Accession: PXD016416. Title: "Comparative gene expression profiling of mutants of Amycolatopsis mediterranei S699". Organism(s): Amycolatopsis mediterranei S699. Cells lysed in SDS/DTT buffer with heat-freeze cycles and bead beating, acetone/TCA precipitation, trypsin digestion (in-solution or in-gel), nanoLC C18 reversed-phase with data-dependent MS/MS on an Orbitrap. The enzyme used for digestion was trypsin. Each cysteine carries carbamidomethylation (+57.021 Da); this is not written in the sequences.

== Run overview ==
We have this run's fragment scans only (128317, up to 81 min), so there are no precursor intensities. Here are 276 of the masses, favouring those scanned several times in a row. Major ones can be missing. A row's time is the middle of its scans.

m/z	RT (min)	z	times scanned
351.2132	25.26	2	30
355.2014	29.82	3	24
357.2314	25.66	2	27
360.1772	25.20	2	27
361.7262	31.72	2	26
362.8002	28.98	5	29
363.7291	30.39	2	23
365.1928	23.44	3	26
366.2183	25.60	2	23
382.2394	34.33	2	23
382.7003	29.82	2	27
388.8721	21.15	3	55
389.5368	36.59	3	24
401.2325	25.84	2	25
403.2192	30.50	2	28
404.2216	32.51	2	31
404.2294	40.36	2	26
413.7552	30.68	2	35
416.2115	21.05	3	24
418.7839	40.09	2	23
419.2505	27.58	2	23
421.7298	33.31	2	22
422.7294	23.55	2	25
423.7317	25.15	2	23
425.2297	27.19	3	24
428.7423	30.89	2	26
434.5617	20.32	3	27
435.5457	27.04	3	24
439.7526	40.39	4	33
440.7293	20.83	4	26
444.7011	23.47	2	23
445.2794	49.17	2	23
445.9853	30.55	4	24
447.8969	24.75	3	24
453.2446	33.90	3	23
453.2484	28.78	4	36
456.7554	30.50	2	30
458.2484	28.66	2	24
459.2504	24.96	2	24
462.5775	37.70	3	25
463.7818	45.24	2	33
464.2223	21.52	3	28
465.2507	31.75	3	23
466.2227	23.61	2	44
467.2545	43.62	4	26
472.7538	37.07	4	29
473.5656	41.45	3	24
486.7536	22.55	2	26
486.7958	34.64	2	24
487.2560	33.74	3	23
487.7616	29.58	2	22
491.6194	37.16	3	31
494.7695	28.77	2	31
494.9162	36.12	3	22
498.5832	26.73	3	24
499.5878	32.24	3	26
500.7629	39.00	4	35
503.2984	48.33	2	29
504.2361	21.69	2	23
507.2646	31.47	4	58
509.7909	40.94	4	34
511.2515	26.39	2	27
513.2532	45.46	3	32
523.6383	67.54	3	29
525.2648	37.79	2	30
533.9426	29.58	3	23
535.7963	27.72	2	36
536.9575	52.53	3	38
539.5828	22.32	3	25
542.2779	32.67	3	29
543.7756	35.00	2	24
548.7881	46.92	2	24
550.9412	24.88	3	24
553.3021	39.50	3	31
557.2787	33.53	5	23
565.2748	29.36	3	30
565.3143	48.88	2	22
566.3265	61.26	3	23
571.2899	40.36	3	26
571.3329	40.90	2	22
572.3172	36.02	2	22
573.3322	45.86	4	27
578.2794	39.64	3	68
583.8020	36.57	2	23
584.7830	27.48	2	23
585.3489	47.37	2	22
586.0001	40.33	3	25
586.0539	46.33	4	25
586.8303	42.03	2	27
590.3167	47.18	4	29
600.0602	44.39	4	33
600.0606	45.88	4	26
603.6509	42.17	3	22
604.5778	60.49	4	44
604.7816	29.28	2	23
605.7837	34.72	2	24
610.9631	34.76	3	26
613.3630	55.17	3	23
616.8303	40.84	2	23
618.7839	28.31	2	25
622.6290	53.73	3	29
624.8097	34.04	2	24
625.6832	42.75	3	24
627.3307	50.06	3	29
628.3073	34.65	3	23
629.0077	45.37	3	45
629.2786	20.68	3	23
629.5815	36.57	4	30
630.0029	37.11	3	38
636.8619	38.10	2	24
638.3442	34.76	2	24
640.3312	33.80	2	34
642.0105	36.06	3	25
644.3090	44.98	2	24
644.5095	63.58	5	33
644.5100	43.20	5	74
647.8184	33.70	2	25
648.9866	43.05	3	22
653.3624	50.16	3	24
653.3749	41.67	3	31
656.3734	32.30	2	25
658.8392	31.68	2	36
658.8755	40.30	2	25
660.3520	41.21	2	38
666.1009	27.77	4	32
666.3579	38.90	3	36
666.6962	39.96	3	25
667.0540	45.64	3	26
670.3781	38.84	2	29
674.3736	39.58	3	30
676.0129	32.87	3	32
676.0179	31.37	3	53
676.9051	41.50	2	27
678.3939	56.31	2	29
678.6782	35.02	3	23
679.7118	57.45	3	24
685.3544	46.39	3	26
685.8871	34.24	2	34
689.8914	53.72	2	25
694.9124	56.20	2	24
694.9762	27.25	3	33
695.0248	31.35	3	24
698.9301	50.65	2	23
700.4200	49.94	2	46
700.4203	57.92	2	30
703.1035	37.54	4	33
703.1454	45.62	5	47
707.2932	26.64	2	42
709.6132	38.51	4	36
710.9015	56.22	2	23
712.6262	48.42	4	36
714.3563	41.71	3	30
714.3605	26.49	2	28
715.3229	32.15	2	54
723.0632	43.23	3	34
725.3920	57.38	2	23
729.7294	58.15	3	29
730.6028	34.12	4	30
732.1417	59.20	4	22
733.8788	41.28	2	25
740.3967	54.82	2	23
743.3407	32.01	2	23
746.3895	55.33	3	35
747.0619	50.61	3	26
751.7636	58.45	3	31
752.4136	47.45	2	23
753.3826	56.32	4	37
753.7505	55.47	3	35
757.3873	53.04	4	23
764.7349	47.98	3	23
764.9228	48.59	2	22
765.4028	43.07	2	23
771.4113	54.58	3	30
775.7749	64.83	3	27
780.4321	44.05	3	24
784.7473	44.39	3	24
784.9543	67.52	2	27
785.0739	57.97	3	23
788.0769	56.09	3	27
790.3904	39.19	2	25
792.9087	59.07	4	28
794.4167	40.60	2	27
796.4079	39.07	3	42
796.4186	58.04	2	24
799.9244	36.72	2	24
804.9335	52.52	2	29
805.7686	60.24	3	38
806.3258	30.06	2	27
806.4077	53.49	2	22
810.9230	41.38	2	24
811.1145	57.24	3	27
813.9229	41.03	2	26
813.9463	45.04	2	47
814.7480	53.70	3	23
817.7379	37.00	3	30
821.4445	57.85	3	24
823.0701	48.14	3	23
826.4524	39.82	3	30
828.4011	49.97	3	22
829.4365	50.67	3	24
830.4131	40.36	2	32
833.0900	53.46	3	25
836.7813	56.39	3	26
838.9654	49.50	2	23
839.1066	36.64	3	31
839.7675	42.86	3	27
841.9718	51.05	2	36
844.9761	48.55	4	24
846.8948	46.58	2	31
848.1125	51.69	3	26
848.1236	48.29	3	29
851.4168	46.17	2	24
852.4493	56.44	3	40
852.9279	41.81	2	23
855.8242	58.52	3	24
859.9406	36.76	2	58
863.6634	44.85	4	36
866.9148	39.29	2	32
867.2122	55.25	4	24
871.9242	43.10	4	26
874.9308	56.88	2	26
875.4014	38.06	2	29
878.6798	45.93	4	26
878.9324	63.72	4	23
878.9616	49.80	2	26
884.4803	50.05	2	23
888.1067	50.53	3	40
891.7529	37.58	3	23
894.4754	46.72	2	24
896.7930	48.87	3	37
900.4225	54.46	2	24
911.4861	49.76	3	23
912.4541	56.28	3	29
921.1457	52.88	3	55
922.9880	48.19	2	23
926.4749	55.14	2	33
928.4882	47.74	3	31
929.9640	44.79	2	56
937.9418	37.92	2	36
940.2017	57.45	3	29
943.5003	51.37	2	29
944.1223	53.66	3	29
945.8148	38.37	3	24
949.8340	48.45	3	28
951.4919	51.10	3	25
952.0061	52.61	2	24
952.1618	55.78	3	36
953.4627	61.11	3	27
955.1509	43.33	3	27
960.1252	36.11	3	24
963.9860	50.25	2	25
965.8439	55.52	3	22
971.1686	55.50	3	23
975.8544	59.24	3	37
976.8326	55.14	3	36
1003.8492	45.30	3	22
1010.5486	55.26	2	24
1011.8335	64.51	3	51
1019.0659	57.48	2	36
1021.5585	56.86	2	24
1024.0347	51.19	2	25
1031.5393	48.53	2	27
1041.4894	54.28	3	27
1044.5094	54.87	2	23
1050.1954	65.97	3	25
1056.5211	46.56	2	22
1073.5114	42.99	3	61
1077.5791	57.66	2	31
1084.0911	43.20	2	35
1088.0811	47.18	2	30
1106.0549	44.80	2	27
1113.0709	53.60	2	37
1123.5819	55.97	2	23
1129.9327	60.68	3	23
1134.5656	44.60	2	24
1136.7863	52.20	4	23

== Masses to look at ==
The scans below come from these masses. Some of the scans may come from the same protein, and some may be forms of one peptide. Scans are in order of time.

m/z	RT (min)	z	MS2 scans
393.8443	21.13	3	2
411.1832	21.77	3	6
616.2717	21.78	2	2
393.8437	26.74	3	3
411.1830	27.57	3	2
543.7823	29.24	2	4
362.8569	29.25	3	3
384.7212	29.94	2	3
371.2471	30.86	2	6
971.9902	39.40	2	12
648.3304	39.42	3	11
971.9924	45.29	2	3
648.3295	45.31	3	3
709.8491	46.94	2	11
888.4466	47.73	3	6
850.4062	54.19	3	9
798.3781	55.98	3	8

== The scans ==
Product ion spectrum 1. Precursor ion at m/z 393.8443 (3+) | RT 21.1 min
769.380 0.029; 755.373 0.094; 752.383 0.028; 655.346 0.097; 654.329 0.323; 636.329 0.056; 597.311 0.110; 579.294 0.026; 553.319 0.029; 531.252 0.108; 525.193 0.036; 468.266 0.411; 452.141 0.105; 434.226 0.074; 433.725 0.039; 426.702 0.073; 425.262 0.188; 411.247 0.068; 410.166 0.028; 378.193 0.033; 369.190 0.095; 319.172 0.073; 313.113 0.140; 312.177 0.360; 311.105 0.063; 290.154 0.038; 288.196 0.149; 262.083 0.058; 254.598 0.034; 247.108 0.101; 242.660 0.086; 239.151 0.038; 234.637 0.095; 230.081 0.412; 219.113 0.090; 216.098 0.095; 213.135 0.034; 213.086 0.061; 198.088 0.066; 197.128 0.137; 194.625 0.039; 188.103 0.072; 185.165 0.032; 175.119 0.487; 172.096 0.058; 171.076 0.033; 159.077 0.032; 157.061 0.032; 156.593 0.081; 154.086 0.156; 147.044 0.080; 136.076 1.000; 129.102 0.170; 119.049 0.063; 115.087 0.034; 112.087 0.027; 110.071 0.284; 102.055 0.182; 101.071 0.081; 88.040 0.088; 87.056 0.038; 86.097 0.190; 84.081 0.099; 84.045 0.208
Candidate: YM[Oxidation]NTGEGVHR (almost certain, 99%)
From: Aminopeptidase N (RAM_34975, A0A9R0P384)
Assignments: Imm-E-H2O at 84.045, Imm-N at 87.056, Imm-E at 102.055, Imm-H at 110.071, Imm-R-NH3 at 112.087, Imm-Y at 136.076, y2++ at 156.593, TG internal at 159.077, y1 at 175.119, NT-CO internal at 188.103, NT-H2O internal at 198.088, NT internal at 216.098, y4++ at 234.637, b2-CH4SO at 247.108, M[Oxidation]N internal at 262.083, y5-H2O++ at 290.154, b2 at 311.105, y2 at 312.177, y7-H2O++ at 369.190, y7++ at 378.193, y3 at 411.247, y8-NH3++ at 426.702, y4 at 468.266, y5-H2O at 579.294, y5 at 597.311, y6-H2O at 636.329, y6 at 654.329, y7 at 755.373

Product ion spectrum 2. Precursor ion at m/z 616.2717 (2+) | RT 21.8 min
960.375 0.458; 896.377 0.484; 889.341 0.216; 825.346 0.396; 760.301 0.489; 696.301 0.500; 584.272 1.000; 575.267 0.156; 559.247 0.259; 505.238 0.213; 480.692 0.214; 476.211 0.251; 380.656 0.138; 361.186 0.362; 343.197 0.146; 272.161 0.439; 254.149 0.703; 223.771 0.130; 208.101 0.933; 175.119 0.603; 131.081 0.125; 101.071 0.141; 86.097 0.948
Candidate: ASLAEHM[Oxidation]DADR (almost certain, 99%)
From: Aminopeptidase N (RAM_34975, A0A9R0P384)
Assignments: Imm-L/I at 86.097, a2 at 131.081, y1 at 175.119, b3-H2O at 254.149, b3 at 272.161, b4 at 343.197, y3 at 361.186, y6++ at 380.656, y4 at 476.211, y8++ at 480.692, y5-CH4SO at 559.247, p-CH4SO++ at 584.272, y6-CH4SO at 696.301, y6 at 760.301, y7-CH4SO at 825.346, y7 at 889.341, y8 at 960.375

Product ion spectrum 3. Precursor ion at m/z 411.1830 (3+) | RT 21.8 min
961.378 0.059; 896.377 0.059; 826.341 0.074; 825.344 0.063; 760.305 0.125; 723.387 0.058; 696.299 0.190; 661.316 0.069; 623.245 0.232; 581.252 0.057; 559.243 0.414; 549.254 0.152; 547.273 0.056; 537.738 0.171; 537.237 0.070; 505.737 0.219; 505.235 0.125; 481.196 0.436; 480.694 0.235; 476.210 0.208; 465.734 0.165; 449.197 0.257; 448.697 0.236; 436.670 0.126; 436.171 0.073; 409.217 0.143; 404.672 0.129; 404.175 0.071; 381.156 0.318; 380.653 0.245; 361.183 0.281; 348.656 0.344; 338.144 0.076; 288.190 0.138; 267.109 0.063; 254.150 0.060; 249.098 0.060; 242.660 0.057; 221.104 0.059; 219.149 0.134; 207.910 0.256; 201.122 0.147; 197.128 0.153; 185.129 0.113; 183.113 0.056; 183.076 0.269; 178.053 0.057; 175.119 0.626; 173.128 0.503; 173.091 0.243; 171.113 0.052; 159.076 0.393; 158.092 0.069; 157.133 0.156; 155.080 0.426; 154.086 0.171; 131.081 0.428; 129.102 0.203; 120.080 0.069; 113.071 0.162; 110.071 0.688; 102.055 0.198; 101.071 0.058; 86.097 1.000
Same neutral mass as scan 2, at another charge and at about the same time. The peaks in common include that scan's y1, y3, y4, y6, y6++ and y8++.
Candidate: ASLAEHM[Oxidation]DADR (almost certain, 99%)
From: Aminopeptidase N (RAM_34975, A0A9R0P384)
Assignments: Imm-L/I at 86.097, Imm-E at 102.055, Imm-H at 110.071, a2 at 131.081, y1-NH3 at 158.092, b2 at 159.076, y1 at 175.119, b3-H2O at 254.150, AEH internal at 338.144, y6-CH4SO++ at 348.656, y3 at 361.183, y6++ at 380.653, y7-H2O++ at 436.171, y8-CH4SO++ at 448.697, y8-CH4SO++ 13C at 449.197, y4 at 476.210, y8++ at 480.694, y9-CH4SO++ at 505.235, y9++ at 537.237, y5-CH4SO at 559.243, y5 at 623.245, y6 at 760.305, y7-CH4SO at 825.344

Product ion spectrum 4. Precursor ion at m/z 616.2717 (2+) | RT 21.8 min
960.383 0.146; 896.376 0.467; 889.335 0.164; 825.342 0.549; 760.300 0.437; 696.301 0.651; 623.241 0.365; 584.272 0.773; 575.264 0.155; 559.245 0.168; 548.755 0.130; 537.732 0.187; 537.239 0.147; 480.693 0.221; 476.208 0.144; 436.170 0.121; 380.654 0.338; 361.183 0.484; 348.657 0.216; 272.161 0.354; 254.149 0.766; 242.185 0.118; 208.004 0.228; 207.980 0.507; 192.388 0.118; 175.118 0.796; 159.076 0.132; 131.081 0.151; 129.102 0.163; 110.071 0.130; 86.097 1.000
The same precursor as scan 2 and at about the same time. The peaks in common include scan 2's y1, y3, y4, y6, y6++, y7, y8 and y8++.
Candidate: ASLAEHM[Oxidation]DADR (almost certain, 99%)
From: Aminopeptidase N (RAM_34975, A0A9R0P384)
Assignments: Imm-L/I at 86.097, Imm-H at 110.071, a2 at 131.081, b2 at 159.076, y1 at 175.118, b3-H2O at 254.149, b3 at 272.161, y6-CH4SO++ at 348.657, y3 at 361.183, y6++ at 380.654, y7-H2O++ at 436.170, y4 at 476.208, y8++ at 480.693, y9++ at 537.239, y5-CH4SO at 559.245, p-CH4SO++ at 584.272, y5 at 623.241, y6-CH4SO at 696.301, y6 at 760.300, y7-CH4SO at 825.342, y7 at 889.335, y8-CH4SO at 896.376, y8 at 960.383

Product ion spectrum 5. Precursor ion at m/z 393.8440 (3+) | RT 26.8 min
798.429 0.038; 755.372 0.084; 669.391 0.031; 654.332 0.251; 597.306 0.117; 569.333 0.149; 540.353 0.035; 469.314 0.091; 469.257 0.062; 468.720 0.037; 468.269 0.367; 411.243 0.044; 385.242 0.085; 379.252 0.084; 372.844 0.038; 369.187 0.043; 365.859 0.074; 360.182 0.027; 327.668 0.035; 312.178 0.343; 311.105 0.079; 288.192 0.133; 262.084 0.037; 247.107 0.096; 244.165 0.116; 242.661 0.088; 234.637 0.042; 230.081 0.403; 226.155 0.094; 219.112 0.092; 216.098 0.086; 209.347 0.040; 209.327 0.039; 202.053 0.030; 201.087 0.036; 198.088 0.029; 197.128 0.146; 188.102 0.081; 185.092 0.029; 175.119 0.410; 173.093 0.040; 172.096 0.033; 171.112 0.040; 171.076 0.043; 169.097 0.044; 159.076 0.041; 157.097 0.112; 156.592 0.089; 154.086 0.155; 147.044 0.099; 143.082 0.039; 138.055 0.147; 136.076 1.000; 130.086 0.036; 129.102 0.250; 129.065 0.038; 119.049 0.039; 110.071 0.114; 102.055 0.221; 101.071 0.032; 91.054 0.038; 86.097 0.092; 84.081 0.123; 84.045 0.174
Same precursor as scan 1, but 6 min later. The peaks in common include scan 1's y2, y2++, y3, y4, y4++, y5, y6 and y7.
Candidate: YM[Oxidation]NTGEGVHR (almost certain, 99%)
From: Aminopeptidase N (RAM_34975, A0A9R0P384)
Assignments: Imm-E-H2O at 84.045, Imm-E at 102.055, Imm-H at 110.071, GV-CO internal at 129.102, Imm-Y at 136.076, y2++ at 156.592, GV internal at 157.097, TG internal at 159.076, y1 at 175.119, NT-CO internal at 188.102, NT-H2O internal at 198.088, NT internal at 216.098, y4++ at 234.637, b2-CH4SO at 247.107, M[Oxidation]N internal at 262.084, b2 at 311.105, y2 at 312.178, y6++ at 327.668, y7-H2O++ at 369.187, y3 at 411.243, y4 at 468.269, y5 at 597.306, y6 at 654.332, y7 at 755.372

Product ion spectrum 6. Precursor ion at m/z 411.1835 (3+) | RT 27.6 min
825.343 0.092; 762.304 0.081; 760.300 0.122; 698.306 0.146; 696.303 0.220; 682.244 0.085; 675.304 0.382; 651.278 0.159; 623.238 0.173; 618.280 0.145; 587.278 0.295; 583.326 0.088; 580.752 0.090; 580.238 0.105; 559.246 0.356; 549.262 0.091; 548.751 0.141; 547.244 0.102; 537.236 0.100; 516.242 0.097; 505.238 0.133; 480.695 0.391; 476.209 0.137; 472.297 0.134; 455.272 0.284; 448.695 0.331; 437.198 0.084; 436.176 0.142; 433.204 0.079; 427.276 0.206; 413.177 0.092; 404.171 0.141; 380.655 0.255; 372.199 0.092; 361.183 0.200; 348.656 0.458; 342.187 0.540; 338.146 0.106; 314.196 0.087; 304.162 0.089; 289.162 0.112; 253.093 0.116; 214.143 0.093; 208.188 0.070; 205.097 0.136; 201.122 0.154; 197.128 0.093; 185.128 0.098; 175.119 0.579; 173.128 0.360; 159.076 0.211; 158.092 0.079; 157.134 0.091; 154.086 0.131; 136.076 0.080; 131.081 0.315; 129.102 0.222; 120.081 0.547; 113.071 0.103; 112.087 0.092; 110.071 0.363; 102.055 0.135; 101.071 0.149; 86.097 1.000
Same neutral mass as scan 2, in a different charge state, but 6 min later. Shared peaks include that scan's y1, y3, y4, y6, y6++ and y8++.
Candidate: ASLAEHM[Oxidation]DADR (almost certain, 99%)
From: Aminopeptidase N (RAM_34975, A0A9R0P384)
Assignments: Imm-L/I at 86.097, Imm-E at 102.055, Imm-H at 110.071, Imm-R-NH3 at 112.087, a2 at 131.081, y1-NH3 at 158.092, b2 at 159.076, y1 at 175.119, AEH internal at 338.146, y6-CH4SO++ at 348.656, y3 at 361.183, y6++ at 380.655, y8-CH4SO++ at 448.695, y4 at 476.209, y8++ at 480.695, y9-CH4SO++ at 505.238, y9++ at 537.236, y10-CH4SO++ at 548.751, y5-CH4SO at 559.246, y10++ at 580.752, y5 at 623.238, y6-CH4SO at 696.303, y6 at 760.300, y7-CH4SO at 825.343
Further peaks fit a co-eluting peptide: RGQIQAM[Oxidation]EER, charge 3, m/z 411.87; its peaks: y2 at 304.162, b3 at 342.187, y3 at 433.204, b4 at 455.272, y4 at 580.238, b5 at 583.326, y5 at 651.278

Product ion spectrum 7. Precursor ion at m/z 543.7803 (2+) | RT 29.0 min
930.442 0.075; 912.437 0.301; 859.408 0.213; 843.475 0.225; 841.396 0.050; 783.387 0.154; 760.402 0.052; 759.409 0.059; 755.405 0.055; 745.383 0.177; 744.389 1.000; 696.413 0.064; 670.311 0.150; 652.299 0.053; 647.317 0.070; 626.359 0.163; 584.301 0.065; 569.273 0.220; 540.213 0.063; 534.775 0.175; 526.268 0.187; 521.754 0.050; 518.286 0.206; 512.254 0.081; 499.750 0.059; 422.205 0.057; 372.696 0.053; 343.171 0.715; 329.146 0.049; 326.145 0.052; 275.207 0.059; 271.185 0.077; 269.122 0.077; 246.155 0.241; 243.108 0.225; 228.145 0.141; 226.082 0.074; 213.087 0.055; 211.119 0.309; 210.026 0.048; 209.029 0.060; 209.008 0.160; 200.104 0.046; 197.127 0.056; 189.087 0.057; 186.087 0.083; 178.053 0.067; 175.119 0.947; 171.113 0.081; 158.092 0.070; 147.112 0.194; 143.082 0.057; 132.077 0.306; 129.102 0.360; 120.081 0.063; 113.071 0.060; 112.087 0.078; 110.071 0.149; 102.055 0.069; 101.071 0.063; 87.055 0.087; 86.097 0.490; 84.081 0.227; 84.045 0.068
Candidate: ARDPETIER (almost certain, 99%)
From: DUF3618 domain-containing protein (RAM_39525, A0A9R0P532)
Assignments: Imm-E-H2O at 84.045, Imm-L/I at 86.097, Imm-E at 102.055, Imm-R-NH3 at 112.087, y1-NH3 at 158.092, y1 at 175.119, b2-NH3 at 211.119, DP internal at 213.087, b2 at 228.145, b3-NH3 at 326.145, b3 at 343.171, y6++ at 372.696, y8-NH3++ at 499.750, y4 at 518.286, p-H2O++ at 534.775, b5 at 569.273, b6-H2O at 652.299, b6 at 670.311, y6 at 744.389, a7 at 755.405, b7 at 783.387, y7-H2O at 841.396, y7 at 859.408, b8 at 912.437

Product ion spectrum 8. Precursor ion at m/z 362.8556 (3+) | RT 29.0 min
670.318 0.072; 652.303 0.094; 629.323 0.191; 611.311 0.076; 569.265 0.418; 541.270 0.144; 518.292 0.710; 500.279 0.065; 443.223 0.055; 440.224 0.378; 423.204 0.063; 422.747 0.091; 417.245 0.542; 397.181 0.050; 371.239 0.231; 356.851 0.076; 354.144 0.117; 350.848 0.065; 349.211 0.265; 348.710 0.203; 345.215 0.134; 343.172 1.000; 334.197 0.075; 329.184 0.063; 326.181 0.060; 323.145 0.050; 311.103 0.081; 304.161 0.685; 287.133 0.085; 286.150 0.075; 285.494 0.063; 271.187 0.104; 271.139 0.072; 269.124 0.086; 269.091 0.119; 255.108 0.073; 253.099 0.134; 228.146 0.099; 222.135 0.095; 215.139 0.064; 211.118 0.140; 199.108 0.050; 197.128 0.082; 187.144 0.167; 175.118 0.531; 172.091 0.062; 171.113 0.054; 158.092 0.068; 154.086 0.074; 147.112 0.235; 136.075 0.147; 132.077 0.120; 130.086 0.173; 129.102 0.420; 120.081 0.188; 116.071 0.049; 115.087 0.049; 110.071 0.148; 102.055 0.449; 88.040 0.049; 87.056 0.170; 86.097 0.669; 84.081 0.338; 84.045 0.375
Same neutral mass as scan 7, in a different charge state and at about the same time. The peaks in common include scan 7's b2, b3, b5, b6, y1 and y4.
Candidate: ARDPETIER (almost certain, 99%)
From: DUF3618 domain-containing protein (RAM_39525, A0A9R0P532)
Assignments: Imm-E-H2O at 84.045, Imm-L/I at 86.097, Imm-D at 88.040, Imm-E at 102.055, y1-NH3 at 158.092, b3++ at 172.091, y1 at 175.118, TI-CO internal at 187.144, TI-H2O internal at 197.128, b2-NH3 at 211.118, TI internal at 215.139, b2 at 228.146, y2-H2O at 286.150, y2-NH3 at 287.133, y2 at 304.161, b3 at 343.172, p-H2O+++ at 356.851, y3 at 417.245, b4 at 440.224, y4-H2O at 500.279, y4 at 518.292, a5 at 541.270, b5 at 569.265, y5-H2O at 629.323, b6-H2O at 652.303, b6 at 670.318

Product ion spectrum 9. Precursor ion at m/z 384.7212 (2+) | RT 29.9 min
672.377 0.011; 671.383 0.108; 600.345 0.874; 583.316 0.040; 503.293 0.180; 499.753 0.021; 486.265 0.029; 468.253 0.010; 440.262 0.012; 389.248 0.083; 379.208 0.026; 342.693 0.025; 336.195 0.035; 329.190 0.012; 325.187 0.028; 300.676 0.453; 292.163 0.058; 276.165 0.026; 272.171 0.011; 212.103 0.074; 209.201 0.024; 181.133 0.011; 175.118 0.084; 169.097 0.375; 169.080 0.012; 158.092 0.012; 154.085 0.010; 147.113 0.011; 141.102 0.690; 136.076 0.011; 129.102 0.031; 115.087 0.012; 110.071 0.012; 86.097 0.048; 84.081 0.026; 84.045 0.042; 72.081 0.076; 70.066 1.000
Candidate: PAPNLTR (almost certain, 99%)
From: Aminopeptidase N (RAM_34975, A0A9R0P384)
Assignments: Imm-P at 70.066, Imm-L/I at 86.097, a2 at 141.102, y1-NH3 at 158.092, b2 at 169.097, y1 at 175.118, PN internal at 212.103, y2 at 276.165, y5-NH3++ at 292.163, y5++ at 300.676, PNL internal at 325.187, y6++ at 336.195, y3 at 389.248, y4-NH3 at 486.265, y4 at 503.293, y5-NH3 at 583.316, y5 at 600.345, y6 at 671.383

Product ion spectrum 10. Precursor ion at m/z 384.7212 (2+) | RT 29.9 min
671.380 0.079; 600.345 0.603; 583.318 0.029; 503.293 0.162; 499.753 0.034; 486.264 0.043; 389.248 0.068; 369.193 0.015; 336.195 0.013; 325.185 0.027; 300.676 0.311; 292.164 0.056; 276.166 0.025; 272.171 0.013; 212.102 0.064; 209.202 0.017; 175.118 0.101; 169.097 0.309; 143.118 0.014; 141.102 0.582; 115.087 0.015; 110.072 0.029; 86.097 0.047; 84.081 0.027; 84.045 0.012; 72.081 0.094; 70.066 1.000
Same precursor as scan 9 and at about the same time. Recurring here: that scan's y1, y2, y3, y4, y5, y5++, y6 and y6++.
Candidate: PAPNLTR (almost certain, 99%)
From: Aminopeptidase N (RAM_34975, A0A9R0P384)
Assignments: Imm-P at 70.066, Imm-L/I at 86.097, a2 at 141.102, b2 at 169.097, y1 at 175.118, PN internal at 212.102, y2 at 276.166, y5-NH3++ at 292.164, y5++ at 300.676, PNL internal at 325.185, y6++ at 336.195, y3 at 389.248, y4-NH3 at 486.264, y4 at 503.293, y5-NH3 at 583.318, y5 at 600.345, y6 at 671.380

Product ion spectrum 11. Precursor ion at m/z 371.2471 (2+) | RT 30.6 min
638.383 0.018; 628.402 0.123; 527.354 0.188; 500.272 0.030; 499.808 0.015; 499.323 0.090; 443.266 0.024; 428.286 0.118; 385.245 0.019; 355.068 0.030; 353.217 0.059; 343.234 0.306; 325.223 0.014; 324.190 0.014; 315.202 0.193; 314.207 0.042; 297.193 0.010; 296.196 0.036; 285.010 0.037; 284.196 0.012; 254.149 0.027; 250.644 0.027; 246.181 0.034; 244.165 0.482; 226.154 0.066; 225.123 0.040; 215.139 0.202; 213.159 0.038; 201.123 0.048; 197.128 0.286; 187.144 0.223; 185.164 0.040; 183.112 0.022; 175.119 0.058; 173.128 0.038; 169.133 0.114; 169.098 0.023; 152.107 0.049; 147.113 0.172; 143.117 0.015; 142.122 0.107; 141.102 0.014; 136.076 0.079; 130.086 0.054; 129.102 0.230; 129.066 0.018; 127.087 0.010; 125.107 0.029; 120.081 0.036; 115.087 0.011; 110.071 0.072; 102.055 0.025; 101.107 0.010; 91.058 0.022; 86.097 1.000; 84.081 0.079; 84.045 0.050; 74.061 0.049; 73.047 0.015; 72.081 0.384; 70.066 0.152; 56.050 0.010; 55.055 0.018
Candidate: LTVIAPK (almost certain, 99%)
From: Aminopeptidase N (RAM_34975, A0A9R0P384)
Assignments: Imm-P at 70.066, Imm-V at 72.081, Imm-T at 74.061, Imm-K-NH3 at 84.081, Imm-L/I at 86.097, Imm-K at 101.107, y1-H2O at 129.102, y1-NH3 at 130.086, AP-CO internal at 141.102, y1 at 147.113, AP internal at 169.098, TV-CO internal at 173.128, TV-H2O internal at 183.112, VI-CO internal at 185.164, a2 at 187.144, b2-H2O at 197.128, TV internal at 201.123, VI internal at 213.159, b2 at 215.139, y2-H2O at 226.154, y2 at 244.165, VIA internal at 284.196, b3-H2O at 296.196, y3-H2O at 297.193, b3 at 314.207, y3 at 315.202, TVIA internal at 385.245, y4 at 428.286, y5 at 527.354, y6 at 628.402

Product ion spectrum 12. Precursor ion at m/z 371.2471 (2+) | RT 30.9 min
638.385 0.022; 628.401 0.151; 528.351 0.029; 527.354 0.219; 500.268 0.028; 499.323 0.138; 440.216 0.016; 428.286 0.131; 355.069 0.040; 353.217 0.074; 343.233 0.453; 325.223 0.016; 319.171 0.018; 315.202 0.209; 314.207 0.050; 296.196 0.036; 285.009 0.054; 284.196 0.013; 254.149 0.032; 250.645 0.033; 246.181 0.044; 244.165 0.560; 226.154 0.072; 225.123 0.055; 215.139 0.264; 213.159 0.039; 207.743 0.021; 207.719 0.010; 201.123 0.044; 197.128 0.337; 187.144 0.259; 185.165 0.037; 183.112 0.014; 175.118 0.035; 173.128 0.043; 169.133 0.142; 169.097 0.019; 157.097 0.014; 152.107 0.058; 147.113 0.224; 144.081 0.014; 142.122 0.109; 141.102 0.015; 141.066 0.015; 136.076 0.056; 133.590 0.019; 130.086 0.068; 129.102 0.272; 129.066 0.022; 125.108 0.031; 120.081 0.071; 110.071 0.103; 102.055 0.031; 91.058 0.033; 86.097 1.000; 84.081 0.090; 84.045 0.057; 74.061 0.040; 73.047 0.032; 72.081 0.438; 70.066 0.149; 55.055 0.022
The same precursor as scan 11 and at about the same time. The peaks in common include that scan's b2, b3, y1, y2, y3, y4, y5 and y6.
Candidate: LTVIAPK (almost certain, 99%)
From: Aminopeptidase N (RAM_34975, A0A9R0P384)
Assignments: Imm-P at 70.066, Imm-V at 72.081, Imm-T at 74.061, Imm-K-NH3 at 84.081, Imm-L/I at 86.097, y1-H2O at 129.102, y1-NH3 at 130.086, AP-CO internal at 141.102, y1 at 147.113, AP internal at 169.097, TV-CO internal at 173.128, TV-H2O internal at 183.112, VI-CO internal at 185.165, a2 at 187.144, b2-H2O at 197.128, TV internal at 201.123, VI internal at 213.159, b2 at 215.139, y2-H2O at 226.154, y2 at 244.165, VIA internal at 284.196, b3-H2O at 296.196, b3 at 314.207, y3 at 315.202, y4 at 428.286, y5 at 527.354, y6 at 628.401

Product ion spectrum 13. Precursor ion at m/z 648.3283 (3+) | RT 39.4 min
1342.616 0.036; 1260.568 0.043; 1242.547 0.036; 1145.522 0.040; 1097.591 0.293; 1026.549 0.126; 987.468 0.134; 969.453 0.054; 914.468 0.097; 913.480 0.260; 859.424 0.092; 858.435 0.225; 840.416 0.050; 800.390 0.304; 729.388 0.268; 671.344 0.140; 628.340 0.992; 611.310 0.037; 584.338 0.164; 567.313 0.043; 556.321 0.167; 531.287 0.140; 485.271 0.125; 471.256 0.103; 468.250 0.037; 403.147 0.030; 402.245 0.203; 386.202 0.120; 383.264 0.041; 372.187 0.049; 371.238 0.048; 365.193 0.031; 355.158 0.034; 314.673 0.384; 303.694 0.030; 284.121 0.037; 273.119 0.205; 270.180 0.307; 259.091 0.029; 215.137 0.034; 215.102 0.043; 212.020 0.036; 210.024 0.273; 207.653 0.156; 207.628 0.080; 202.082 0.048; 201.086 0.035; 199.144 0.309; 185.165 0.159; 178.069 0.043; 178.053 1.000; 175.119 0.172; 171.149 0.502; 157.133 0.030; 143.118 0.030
Candidate: VVSNAIVDSAEETPEGAVR (almost certain, 99%)
From: Aminopeptidase N (RAM_34975, A0A9R0P384)
Assignments: a2 at 171.149, y1 at 175.119, b2 at 199.144, AE internal at 201.086, SN internal at 202.082, VD internal at 215.102, EE internal at 259.091, SNA internal at 273.119, PEG internal at 284.121, y6++ at 314.673, PEGA internal at 355.158, y7++ at 365.193, VSNA internal at 372.187, SNAI internal at 386.202, y4 at 402.245, DSAE internal at 403.147, b5 at 471.256, y5 at 531.287, b6-NH3 at 567.313, b6 at 584.338, y6-NH3 at 611.310, y6 at 628.340, y7 at 729.388, y8-H2O at 840.416, y8 at 858.435, y9-H2O at 969.453, y9 at 987.468, y12-H2O at 1242.547, y12 at 1260.568, y13-NH3 at 1342.616
Further peaks fit a co-eluting peptide: VVALLEDGQPVR, charge 2, m/z 648.37; its peaks: b3 at 270.180, y3 at 371.238, b4 at 383.264, y5 at 556.321, y6 at 671.344, y7 at 800.390, y9 at 1026.549, y10 at 1097.591

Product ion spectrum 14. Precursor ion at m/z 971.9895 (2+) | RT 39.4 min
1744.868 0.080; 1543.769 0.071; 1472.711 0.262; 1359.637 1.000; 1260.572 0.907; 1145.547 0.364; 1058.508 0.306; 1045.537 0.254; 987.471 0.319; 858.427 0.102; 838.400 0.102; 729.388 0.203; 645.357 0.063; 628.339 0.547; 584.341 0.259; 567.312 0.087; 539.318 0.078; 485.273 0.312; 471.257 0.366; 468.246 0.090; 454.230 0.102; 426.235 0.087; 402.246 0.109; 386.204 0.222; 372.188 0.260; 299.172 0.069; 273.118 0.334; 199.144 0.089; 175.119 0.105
Same neutral mass as scan 13, in a different charge state and at about the same time. Shared peaks include scan 13's b6, y1, y4, y6, y7, y8, y9 and y12.
Candidate: VVSNAIVDSAEETPEGAVR (almost certain, 99%)
From: Aminopeptidase N (RAM_34975, A0A9R0P384)
Assignments: y1 at 175.119, b2 at 199.144, SNA internal at 273.118, NAI internal at 299.172, VSNA internal at 372.188, SNAI internal at 386.204, y4 at 402.246, b5-NH3 at 454.230, b5 at 471.257, b6-NH3 at 567.312, b6 at 584.341, y6 at 628.339, y7 at 729.388, y8 at 858.427, y9 at 987.471, y10 at 1058.508, y11 at 1145.547, y12 at 1260.572, y13 at 1359.637, y14 at 1472.711, y15 at 1543.769

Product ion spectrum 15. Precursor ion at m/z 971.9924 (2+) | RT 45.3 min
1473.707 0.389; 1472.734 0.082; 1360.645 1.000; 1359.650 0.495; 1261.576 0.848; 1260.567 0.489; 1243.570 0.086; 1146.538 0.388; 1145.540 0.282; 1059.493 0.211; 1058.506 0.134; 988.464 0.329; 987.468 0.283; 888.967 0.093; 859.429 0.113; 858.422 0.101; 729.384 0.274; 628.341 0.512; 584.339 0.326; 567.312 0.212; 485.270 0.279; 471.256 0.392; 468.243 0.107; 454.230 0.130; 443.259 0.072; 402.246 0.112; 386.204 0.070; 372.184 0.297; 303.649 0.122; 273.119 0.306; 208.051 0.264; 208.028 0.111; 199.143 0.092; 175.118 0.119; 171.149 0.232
Same precursor as scan 14, but 6 min later. The peaks in common include scan 14's y7, y8, y9, y10, y11, y12, y13 and y14.
Candidate: VVSNAIVDSAEETPEGAVR (almost certain, 99%)
From: Aminopeptidase N (RAM_34975, A0A9R0P384)
Assignments: a2 at 171.149, y1 at 175.118, b2 at 199.143, SNA internal at 273.119, VSNA internal at 372.184, SNAI internal at 386.204, y4 at 402.246, a5 at 443.259, b5-NH3 at 454.230, b5 at 471.256, b6-NH3 at 567.312, b6 at 584.339, y6 at 628.341, y7 at 729.384, y8 at 858.422, y9 at 987.468, y9 13C at 988.464, y10 at 1058.506, y11 at 1145.540, y11 13C at 1146.538, y12 at 1260.567, y13 at 1359.650, y14 at 1472.734

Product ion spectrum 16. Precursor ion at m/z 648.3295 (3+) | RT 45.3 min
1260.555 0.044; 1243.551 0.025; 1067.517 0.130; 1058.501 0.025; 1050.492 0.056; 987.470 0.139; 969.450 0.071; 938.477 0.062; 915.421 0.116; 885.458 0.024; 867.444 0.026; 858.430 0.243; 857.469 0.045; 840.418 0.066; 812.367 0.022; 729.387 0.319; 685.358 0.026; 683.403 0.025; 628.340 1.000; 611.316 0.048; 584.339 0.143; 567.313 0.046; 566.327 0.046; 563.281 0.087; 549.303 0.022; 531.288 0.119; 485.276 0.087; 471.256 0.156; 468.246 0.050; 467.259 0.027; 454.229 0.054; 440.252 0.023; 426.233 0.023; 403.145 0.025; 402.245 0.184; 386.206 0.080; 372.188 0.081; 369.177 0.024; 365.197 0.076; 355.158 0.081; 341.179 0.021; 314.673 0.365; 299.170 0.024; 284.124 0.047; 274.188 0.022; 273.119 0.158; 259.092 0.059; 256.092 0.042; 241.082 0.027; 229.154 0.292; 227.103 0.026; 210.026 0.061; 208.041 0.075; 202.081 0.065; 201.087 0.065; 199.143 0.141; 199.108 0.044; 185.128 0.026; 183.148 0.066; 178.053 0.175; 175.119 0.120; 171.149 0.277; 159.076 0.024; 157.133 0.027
The same neutral mass as scan 14, in a different charge state, but 6 min later. The peaks in common include scan 14's y1, y4, y6, y7, y8, y9, y10 and y12.
Candidate: VVSNAIVDSAEETPEGAVR (almost certain, 99%)
From: Aminopeptidase N (RAM_34975, A0A9R0P384)
Assignments: AI-CO internal at 157.133, SA internal at 159.076, a2 at 171.149, y1 at 175.119, AI internal at 185.128, TP internal at 199.108, b2 at 199.143, AE internal at 201.087, SN internal at 202.081, PE internal at 227.103, EE-H2O internal at 241.082, EE internal at 259.092, SNA internal at 273.119, y2 at 274.188, PEG internal at 284.124, NAI internal at 299.170, y6++ at 314.673, PEGA internal at 355.158, y7++ at 365.197, VSNA internal at 372.188, SNAI internal at 386.206, y4 at 402.245, DSAE internal at 403.145, b5-NH3 at 454.229, b5 at 471.256, y5 at 531.288, b6-H2O at 566.327, b6-NH3 at 567.313, b6 at 584.339, y6-NH3 at 611.316, y6 at 628.340, b7 at 683.403, y7 at 729.387, y8-H2O at 840.418, a9 at 857.469, y8 at 858.430, b9-H2O at 867.444, b9 at 885.458, y9-H2O at 969.450, y9 at 987.470, y10 at 1058.501, y12-NH3 at 1243.551, y12 at 1260.555

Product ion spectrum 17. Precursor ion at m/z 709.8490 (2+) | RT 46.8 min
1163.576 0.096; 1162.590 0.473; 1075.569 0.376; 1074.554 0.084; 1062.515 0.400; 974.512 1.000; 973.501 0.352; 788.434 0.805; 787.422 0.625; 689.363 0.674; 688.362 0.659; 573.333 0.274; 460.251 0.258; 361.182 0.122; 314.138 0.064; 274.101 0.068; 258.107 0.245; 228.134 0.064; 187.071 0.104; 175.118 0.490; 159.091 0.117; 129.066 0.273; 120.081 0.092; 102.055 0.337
Candidate: AGESTWVDIVADR (almost certain, 99%)
From: Aminopeptidase N (RAM_34975, A0A9R0P384)
Assignments: Imm-E at 102.055, b2 at 129.066, Imm-W at 159.091, y1 at 175.118, GE internal at 187.071, b3 at 258.107, GES internal at 274.101, y3 at 361.182, y4 at 460.251, y5 at 573.333, y6 at 688.362, y7 at 787.422, y8 at 973.501, y9 at 1074.554

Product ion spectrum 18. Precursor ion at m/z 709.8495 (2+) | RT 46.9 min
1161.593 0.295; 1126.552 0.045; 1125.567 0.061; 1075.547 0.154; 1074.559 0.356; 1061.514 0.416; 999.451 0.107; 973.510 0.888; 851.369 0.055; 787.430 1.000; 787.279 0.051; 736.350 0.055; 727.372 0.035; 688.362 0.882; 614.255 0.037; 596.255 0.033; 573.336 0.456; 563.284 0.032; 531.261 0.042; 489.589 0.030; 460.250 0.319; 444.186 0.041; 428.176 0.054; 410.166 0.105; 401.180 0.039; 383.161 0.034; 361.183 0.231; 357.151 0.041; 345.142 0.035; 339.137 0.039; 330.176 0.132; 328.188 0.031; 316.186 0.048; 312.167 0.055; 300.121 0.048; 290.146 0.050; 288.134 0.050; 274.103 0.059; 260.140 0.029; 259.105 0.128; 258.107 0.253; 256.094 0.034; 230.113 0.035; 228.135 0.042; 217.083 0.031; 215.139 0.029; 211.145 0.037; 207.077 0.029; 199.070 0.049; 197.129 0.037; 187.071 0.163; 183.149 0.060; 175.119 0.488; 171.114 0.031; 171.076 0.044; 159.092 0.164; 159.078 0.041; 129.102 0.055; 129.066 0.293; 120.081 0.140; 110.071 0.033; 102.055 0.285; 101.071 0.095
The same precursor as scan 17 and at about the same time. The peaks in common include that scan's y1, y3, y4, y5, y6, y7, y8 and y9.
Candidate: AGESTWVDIVADR (almost certain, 99%)
From: Aminopeptidase N (RAM_34975, A0A9R0P384)
Assignments: a2 at 101.071, Imm-E at 102.055, b2 at 129.066, GE-CO internal at 159.078, Imm-W at 159.092, VA internal at 171.114, y1 at 175.119, GE internal at 187.071, ES-H2O internal at 199.070, ES internal at 217.083, a3 at 230.113, GES-H2O internal at 256.094, b3 at 258.107, TW-CO internal at 260.140, GES internal at 274.103, TW internal at 288.134, y2 at 290.146, VDI internal at 328.188, b4 at 345.142, y3 at 361.183, WVD internal at 401.180, b5-H2O at 428.176, y4 at 460.250, y5 at 573.336, b6-H2O at 614.255, y6 at 688.362, y7 at 787.430, y8 at 973.510, y9 at 1074.559, y10 at 1161.593

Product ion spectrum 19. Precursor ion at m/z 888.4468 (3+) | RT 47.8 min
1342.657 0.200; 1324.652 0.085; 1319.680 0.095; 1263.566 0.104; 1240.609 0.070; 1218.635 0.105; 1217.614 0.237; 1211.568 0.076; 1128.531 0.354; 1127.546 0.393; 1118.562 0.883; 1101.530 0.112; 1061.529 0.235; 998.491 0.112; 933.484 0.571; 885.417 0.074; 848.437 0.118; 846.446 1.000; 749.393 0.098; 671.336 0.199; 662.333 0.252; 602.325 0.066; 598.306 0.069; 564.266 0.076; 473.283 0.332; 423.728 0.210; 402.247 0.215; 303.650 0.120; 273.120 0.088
Candidate: not identified

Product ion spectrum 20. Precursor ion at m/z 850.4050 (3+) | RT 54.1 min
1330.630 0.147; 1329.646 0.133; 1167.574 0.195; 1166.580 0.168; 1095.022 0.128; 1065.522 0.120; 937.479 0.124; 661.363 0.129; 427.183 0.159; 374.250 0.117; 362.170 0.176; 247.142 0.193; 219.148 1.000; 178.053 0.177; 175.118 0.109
Candidate: FVDPVDDGVYLYTQFETADAKR (highly likely, 90%)
From: Aminopeptidase N (RAM_34975, A0A9R0P384)
Assignments: y1 at 175.118, a2 at 219.148, b2 at 247.142, b3 at 362.170, y3 at 374.250, DPVD internal at 427.183, y6 at 661.363, y8 at 937.479, y9 at 1065.522, y10 at 1166.580, y10 13C at 1167.574, y11 at 1329.646

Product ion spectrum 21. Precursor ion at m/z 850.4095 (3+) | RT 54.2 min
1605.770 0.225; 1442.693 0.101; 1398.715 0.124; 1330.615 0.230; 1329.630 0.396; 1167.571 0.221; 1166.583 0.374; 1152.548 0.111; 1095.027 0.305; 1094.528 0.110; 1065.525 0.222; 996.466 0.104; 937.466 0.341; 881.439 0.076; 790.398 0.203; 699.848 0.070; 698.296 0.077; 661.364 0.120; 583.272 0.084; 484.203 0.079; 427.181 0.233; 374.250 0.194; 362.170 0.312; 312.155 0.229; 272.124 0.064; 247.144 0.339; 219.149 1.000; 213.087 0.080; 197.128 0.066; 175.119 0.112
Same precursor as scan 20 and at about the same time. Shared peaks include that scan's b3, y1, y3, y6, y8, y9, y10 and y11.
Candidate: FVDPVDDGVYLYTQFETADAKR (almost certain, 99%)
From: Aminopeptidase N (RAM_34975, A0A9R0P384)
Assignments: y1 at 175.119, PV internal at 197.128, DP internal at 213.087, a2 at 219.149, b2 at 247.144, DGV internal at 272.124, VDP internal at 312.155, b3 at 362.170, y3 at 374.250, DPVD internal at 427.181, PVDDG internal at 484.203, PVDDGV internal at 583.272, y6 at 661.364, y7 at 790.398, y15++ at 881.439, y8 at 937.466, y17++ at 996.466, y9 at 1065.525, y19++ at 1094.528, y10 at 1166.583, y11 at 1329.630, y13 at 1605.770

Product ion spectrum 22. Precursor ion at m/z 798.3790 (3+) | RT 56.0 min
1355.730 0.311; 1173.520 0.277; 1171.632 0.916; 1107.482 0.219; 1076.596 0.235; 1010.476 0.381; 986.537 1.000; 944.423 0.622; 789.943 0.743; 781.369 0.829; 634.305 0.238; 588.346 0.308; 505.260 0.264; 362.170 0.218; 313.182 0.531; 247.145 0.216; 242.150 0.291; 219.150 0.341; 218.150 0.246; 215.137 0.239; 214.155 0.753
Against scan 21, the neutral mass is about 156.09 Da lighter. Shared peaks include that scan's b2 and b3. Moved by the same mass: scan 21's y6 to 505.260 (y5 here), y7 to 634.305 (y6 here), y8 to 781.369 (y7 here), y10 to 1010.476 (y9 here), y11 to 1173.520 (y10 here).
Candidate: FVDPVDDGVYLYTQFETADAK (almost certain, 99%)
From: Aminopeptidase N (RAM_34975, A0A9R0P384)
Assignments: y2 at 218.150, a2 at 219.150, b2 at 247.145, b3 at 362.170, y5 at 505.260, y6 at 634.305, y7 at 781.369, b9 at 944.423, y9 at 1010.476, b10 at 1107.482, y10 at 1173.520

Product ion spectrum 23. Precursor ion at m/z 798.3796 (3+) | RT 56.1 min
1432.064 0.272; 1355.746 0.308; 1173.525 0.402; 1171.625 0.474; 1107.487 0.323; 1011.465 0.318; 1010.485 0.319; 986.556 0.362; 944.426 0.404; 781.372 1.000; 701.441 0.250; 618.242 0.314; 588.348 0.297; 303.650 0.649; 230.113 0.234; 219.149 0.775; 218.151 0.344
Same precursor as scan 22 and at about the same time. Shared peaks include that scan's b9, b10, y2, y7, y9 and y10.
Candidate: FVDPVDDGVYLYTQFETADAK (highly likely, 90%)
From: Aminopeptidase N (RAM_34975, A0A9R0P384)
Assignments: y2 at 218.151, a2 at 219.149, TQ internal at 230.113, y7 at 781.372, b9 at 944.426, y9 at 1010.485, b10 at 1107.487, y10 at 1173.525

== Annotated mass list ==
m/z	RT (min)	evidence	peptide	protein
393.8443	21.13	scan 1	YM[Oxidation]NTGEGVHR	Aminopeptidase N (A0A9R0P384)
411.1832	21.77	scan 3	ASLAEHM[Oxidation]DADR	Aminopeptidase N (A0A9R0P384)
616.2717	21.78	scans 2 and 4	ASLAEHM[Oxidation]DADR	Aminopeptidase N (A0A9R0P384)
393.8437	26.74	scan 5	YM[Oxidation]NTGEGVHR	Aminopeptidase N (A0A9R0P384)
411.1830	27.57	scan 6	ASLAEHM[Oxidation]DADR	Aminopeptidase N (A0A9R0P384)
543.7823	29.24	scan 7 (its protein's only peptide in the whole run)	ARDPETIER	DUF3618 domain-containing protein (A0A9R0P532) (rests on one peptide)
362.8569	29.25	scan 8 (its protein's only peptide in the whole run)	ARDPETIER	DUF3618 domain-containing protein (A0A9R0P532) (rests on one peptide)
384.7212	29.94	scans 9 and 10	PAPNLTR	Aminopeptidase N (A0A9R0P384)
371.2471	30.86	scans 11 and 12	LTVIAPK	Aminopeptidase N (A0A9R0P384)
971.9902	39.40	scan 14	VVSNAIVDSAEETPEGAVR	Aminopeptidase N (A0A9R0P384)
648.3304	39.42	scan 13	VVSNAIVDSAEETPEGAVR	Aminopeptidase N (A0A9R0P384)
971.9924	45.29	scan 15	VVSNAIVDSAEETPEGAVR	Aminopeptidase N (A0A9R0P384)
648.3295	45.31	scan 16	VVSNAIVDSAEETPEGAVR	Aminopeptidase N (A0A9R0P384)
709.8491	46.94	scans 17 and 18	AGESTWVDIVADR	Aminopeptidase N (A0A9R0P384)
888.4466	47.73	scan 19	unknown	-
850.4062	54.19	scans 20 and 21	FVDPVDDGVYLYTQFETADAKR	Aminopeptidase N (A0A9R0P384)
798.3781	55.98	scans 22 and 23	FVDPVDDGVYLYTQFETADAK	Aminopeptidase N (A0A9R0P384)

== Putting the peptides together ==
- Scans 1, 2, 3, 4, 5, 6, 9, 10, 11, 12, 13, 14, 15, 16, 17, 18, 20, 21, 22 and 23: 8 peptides of Aminopeptidase N (RAM_34975, A0A9R0P384). These scans cover residues 2-8, 54-66, 107-138, 154-160, 164-182 and 225-235 of its 855 residues.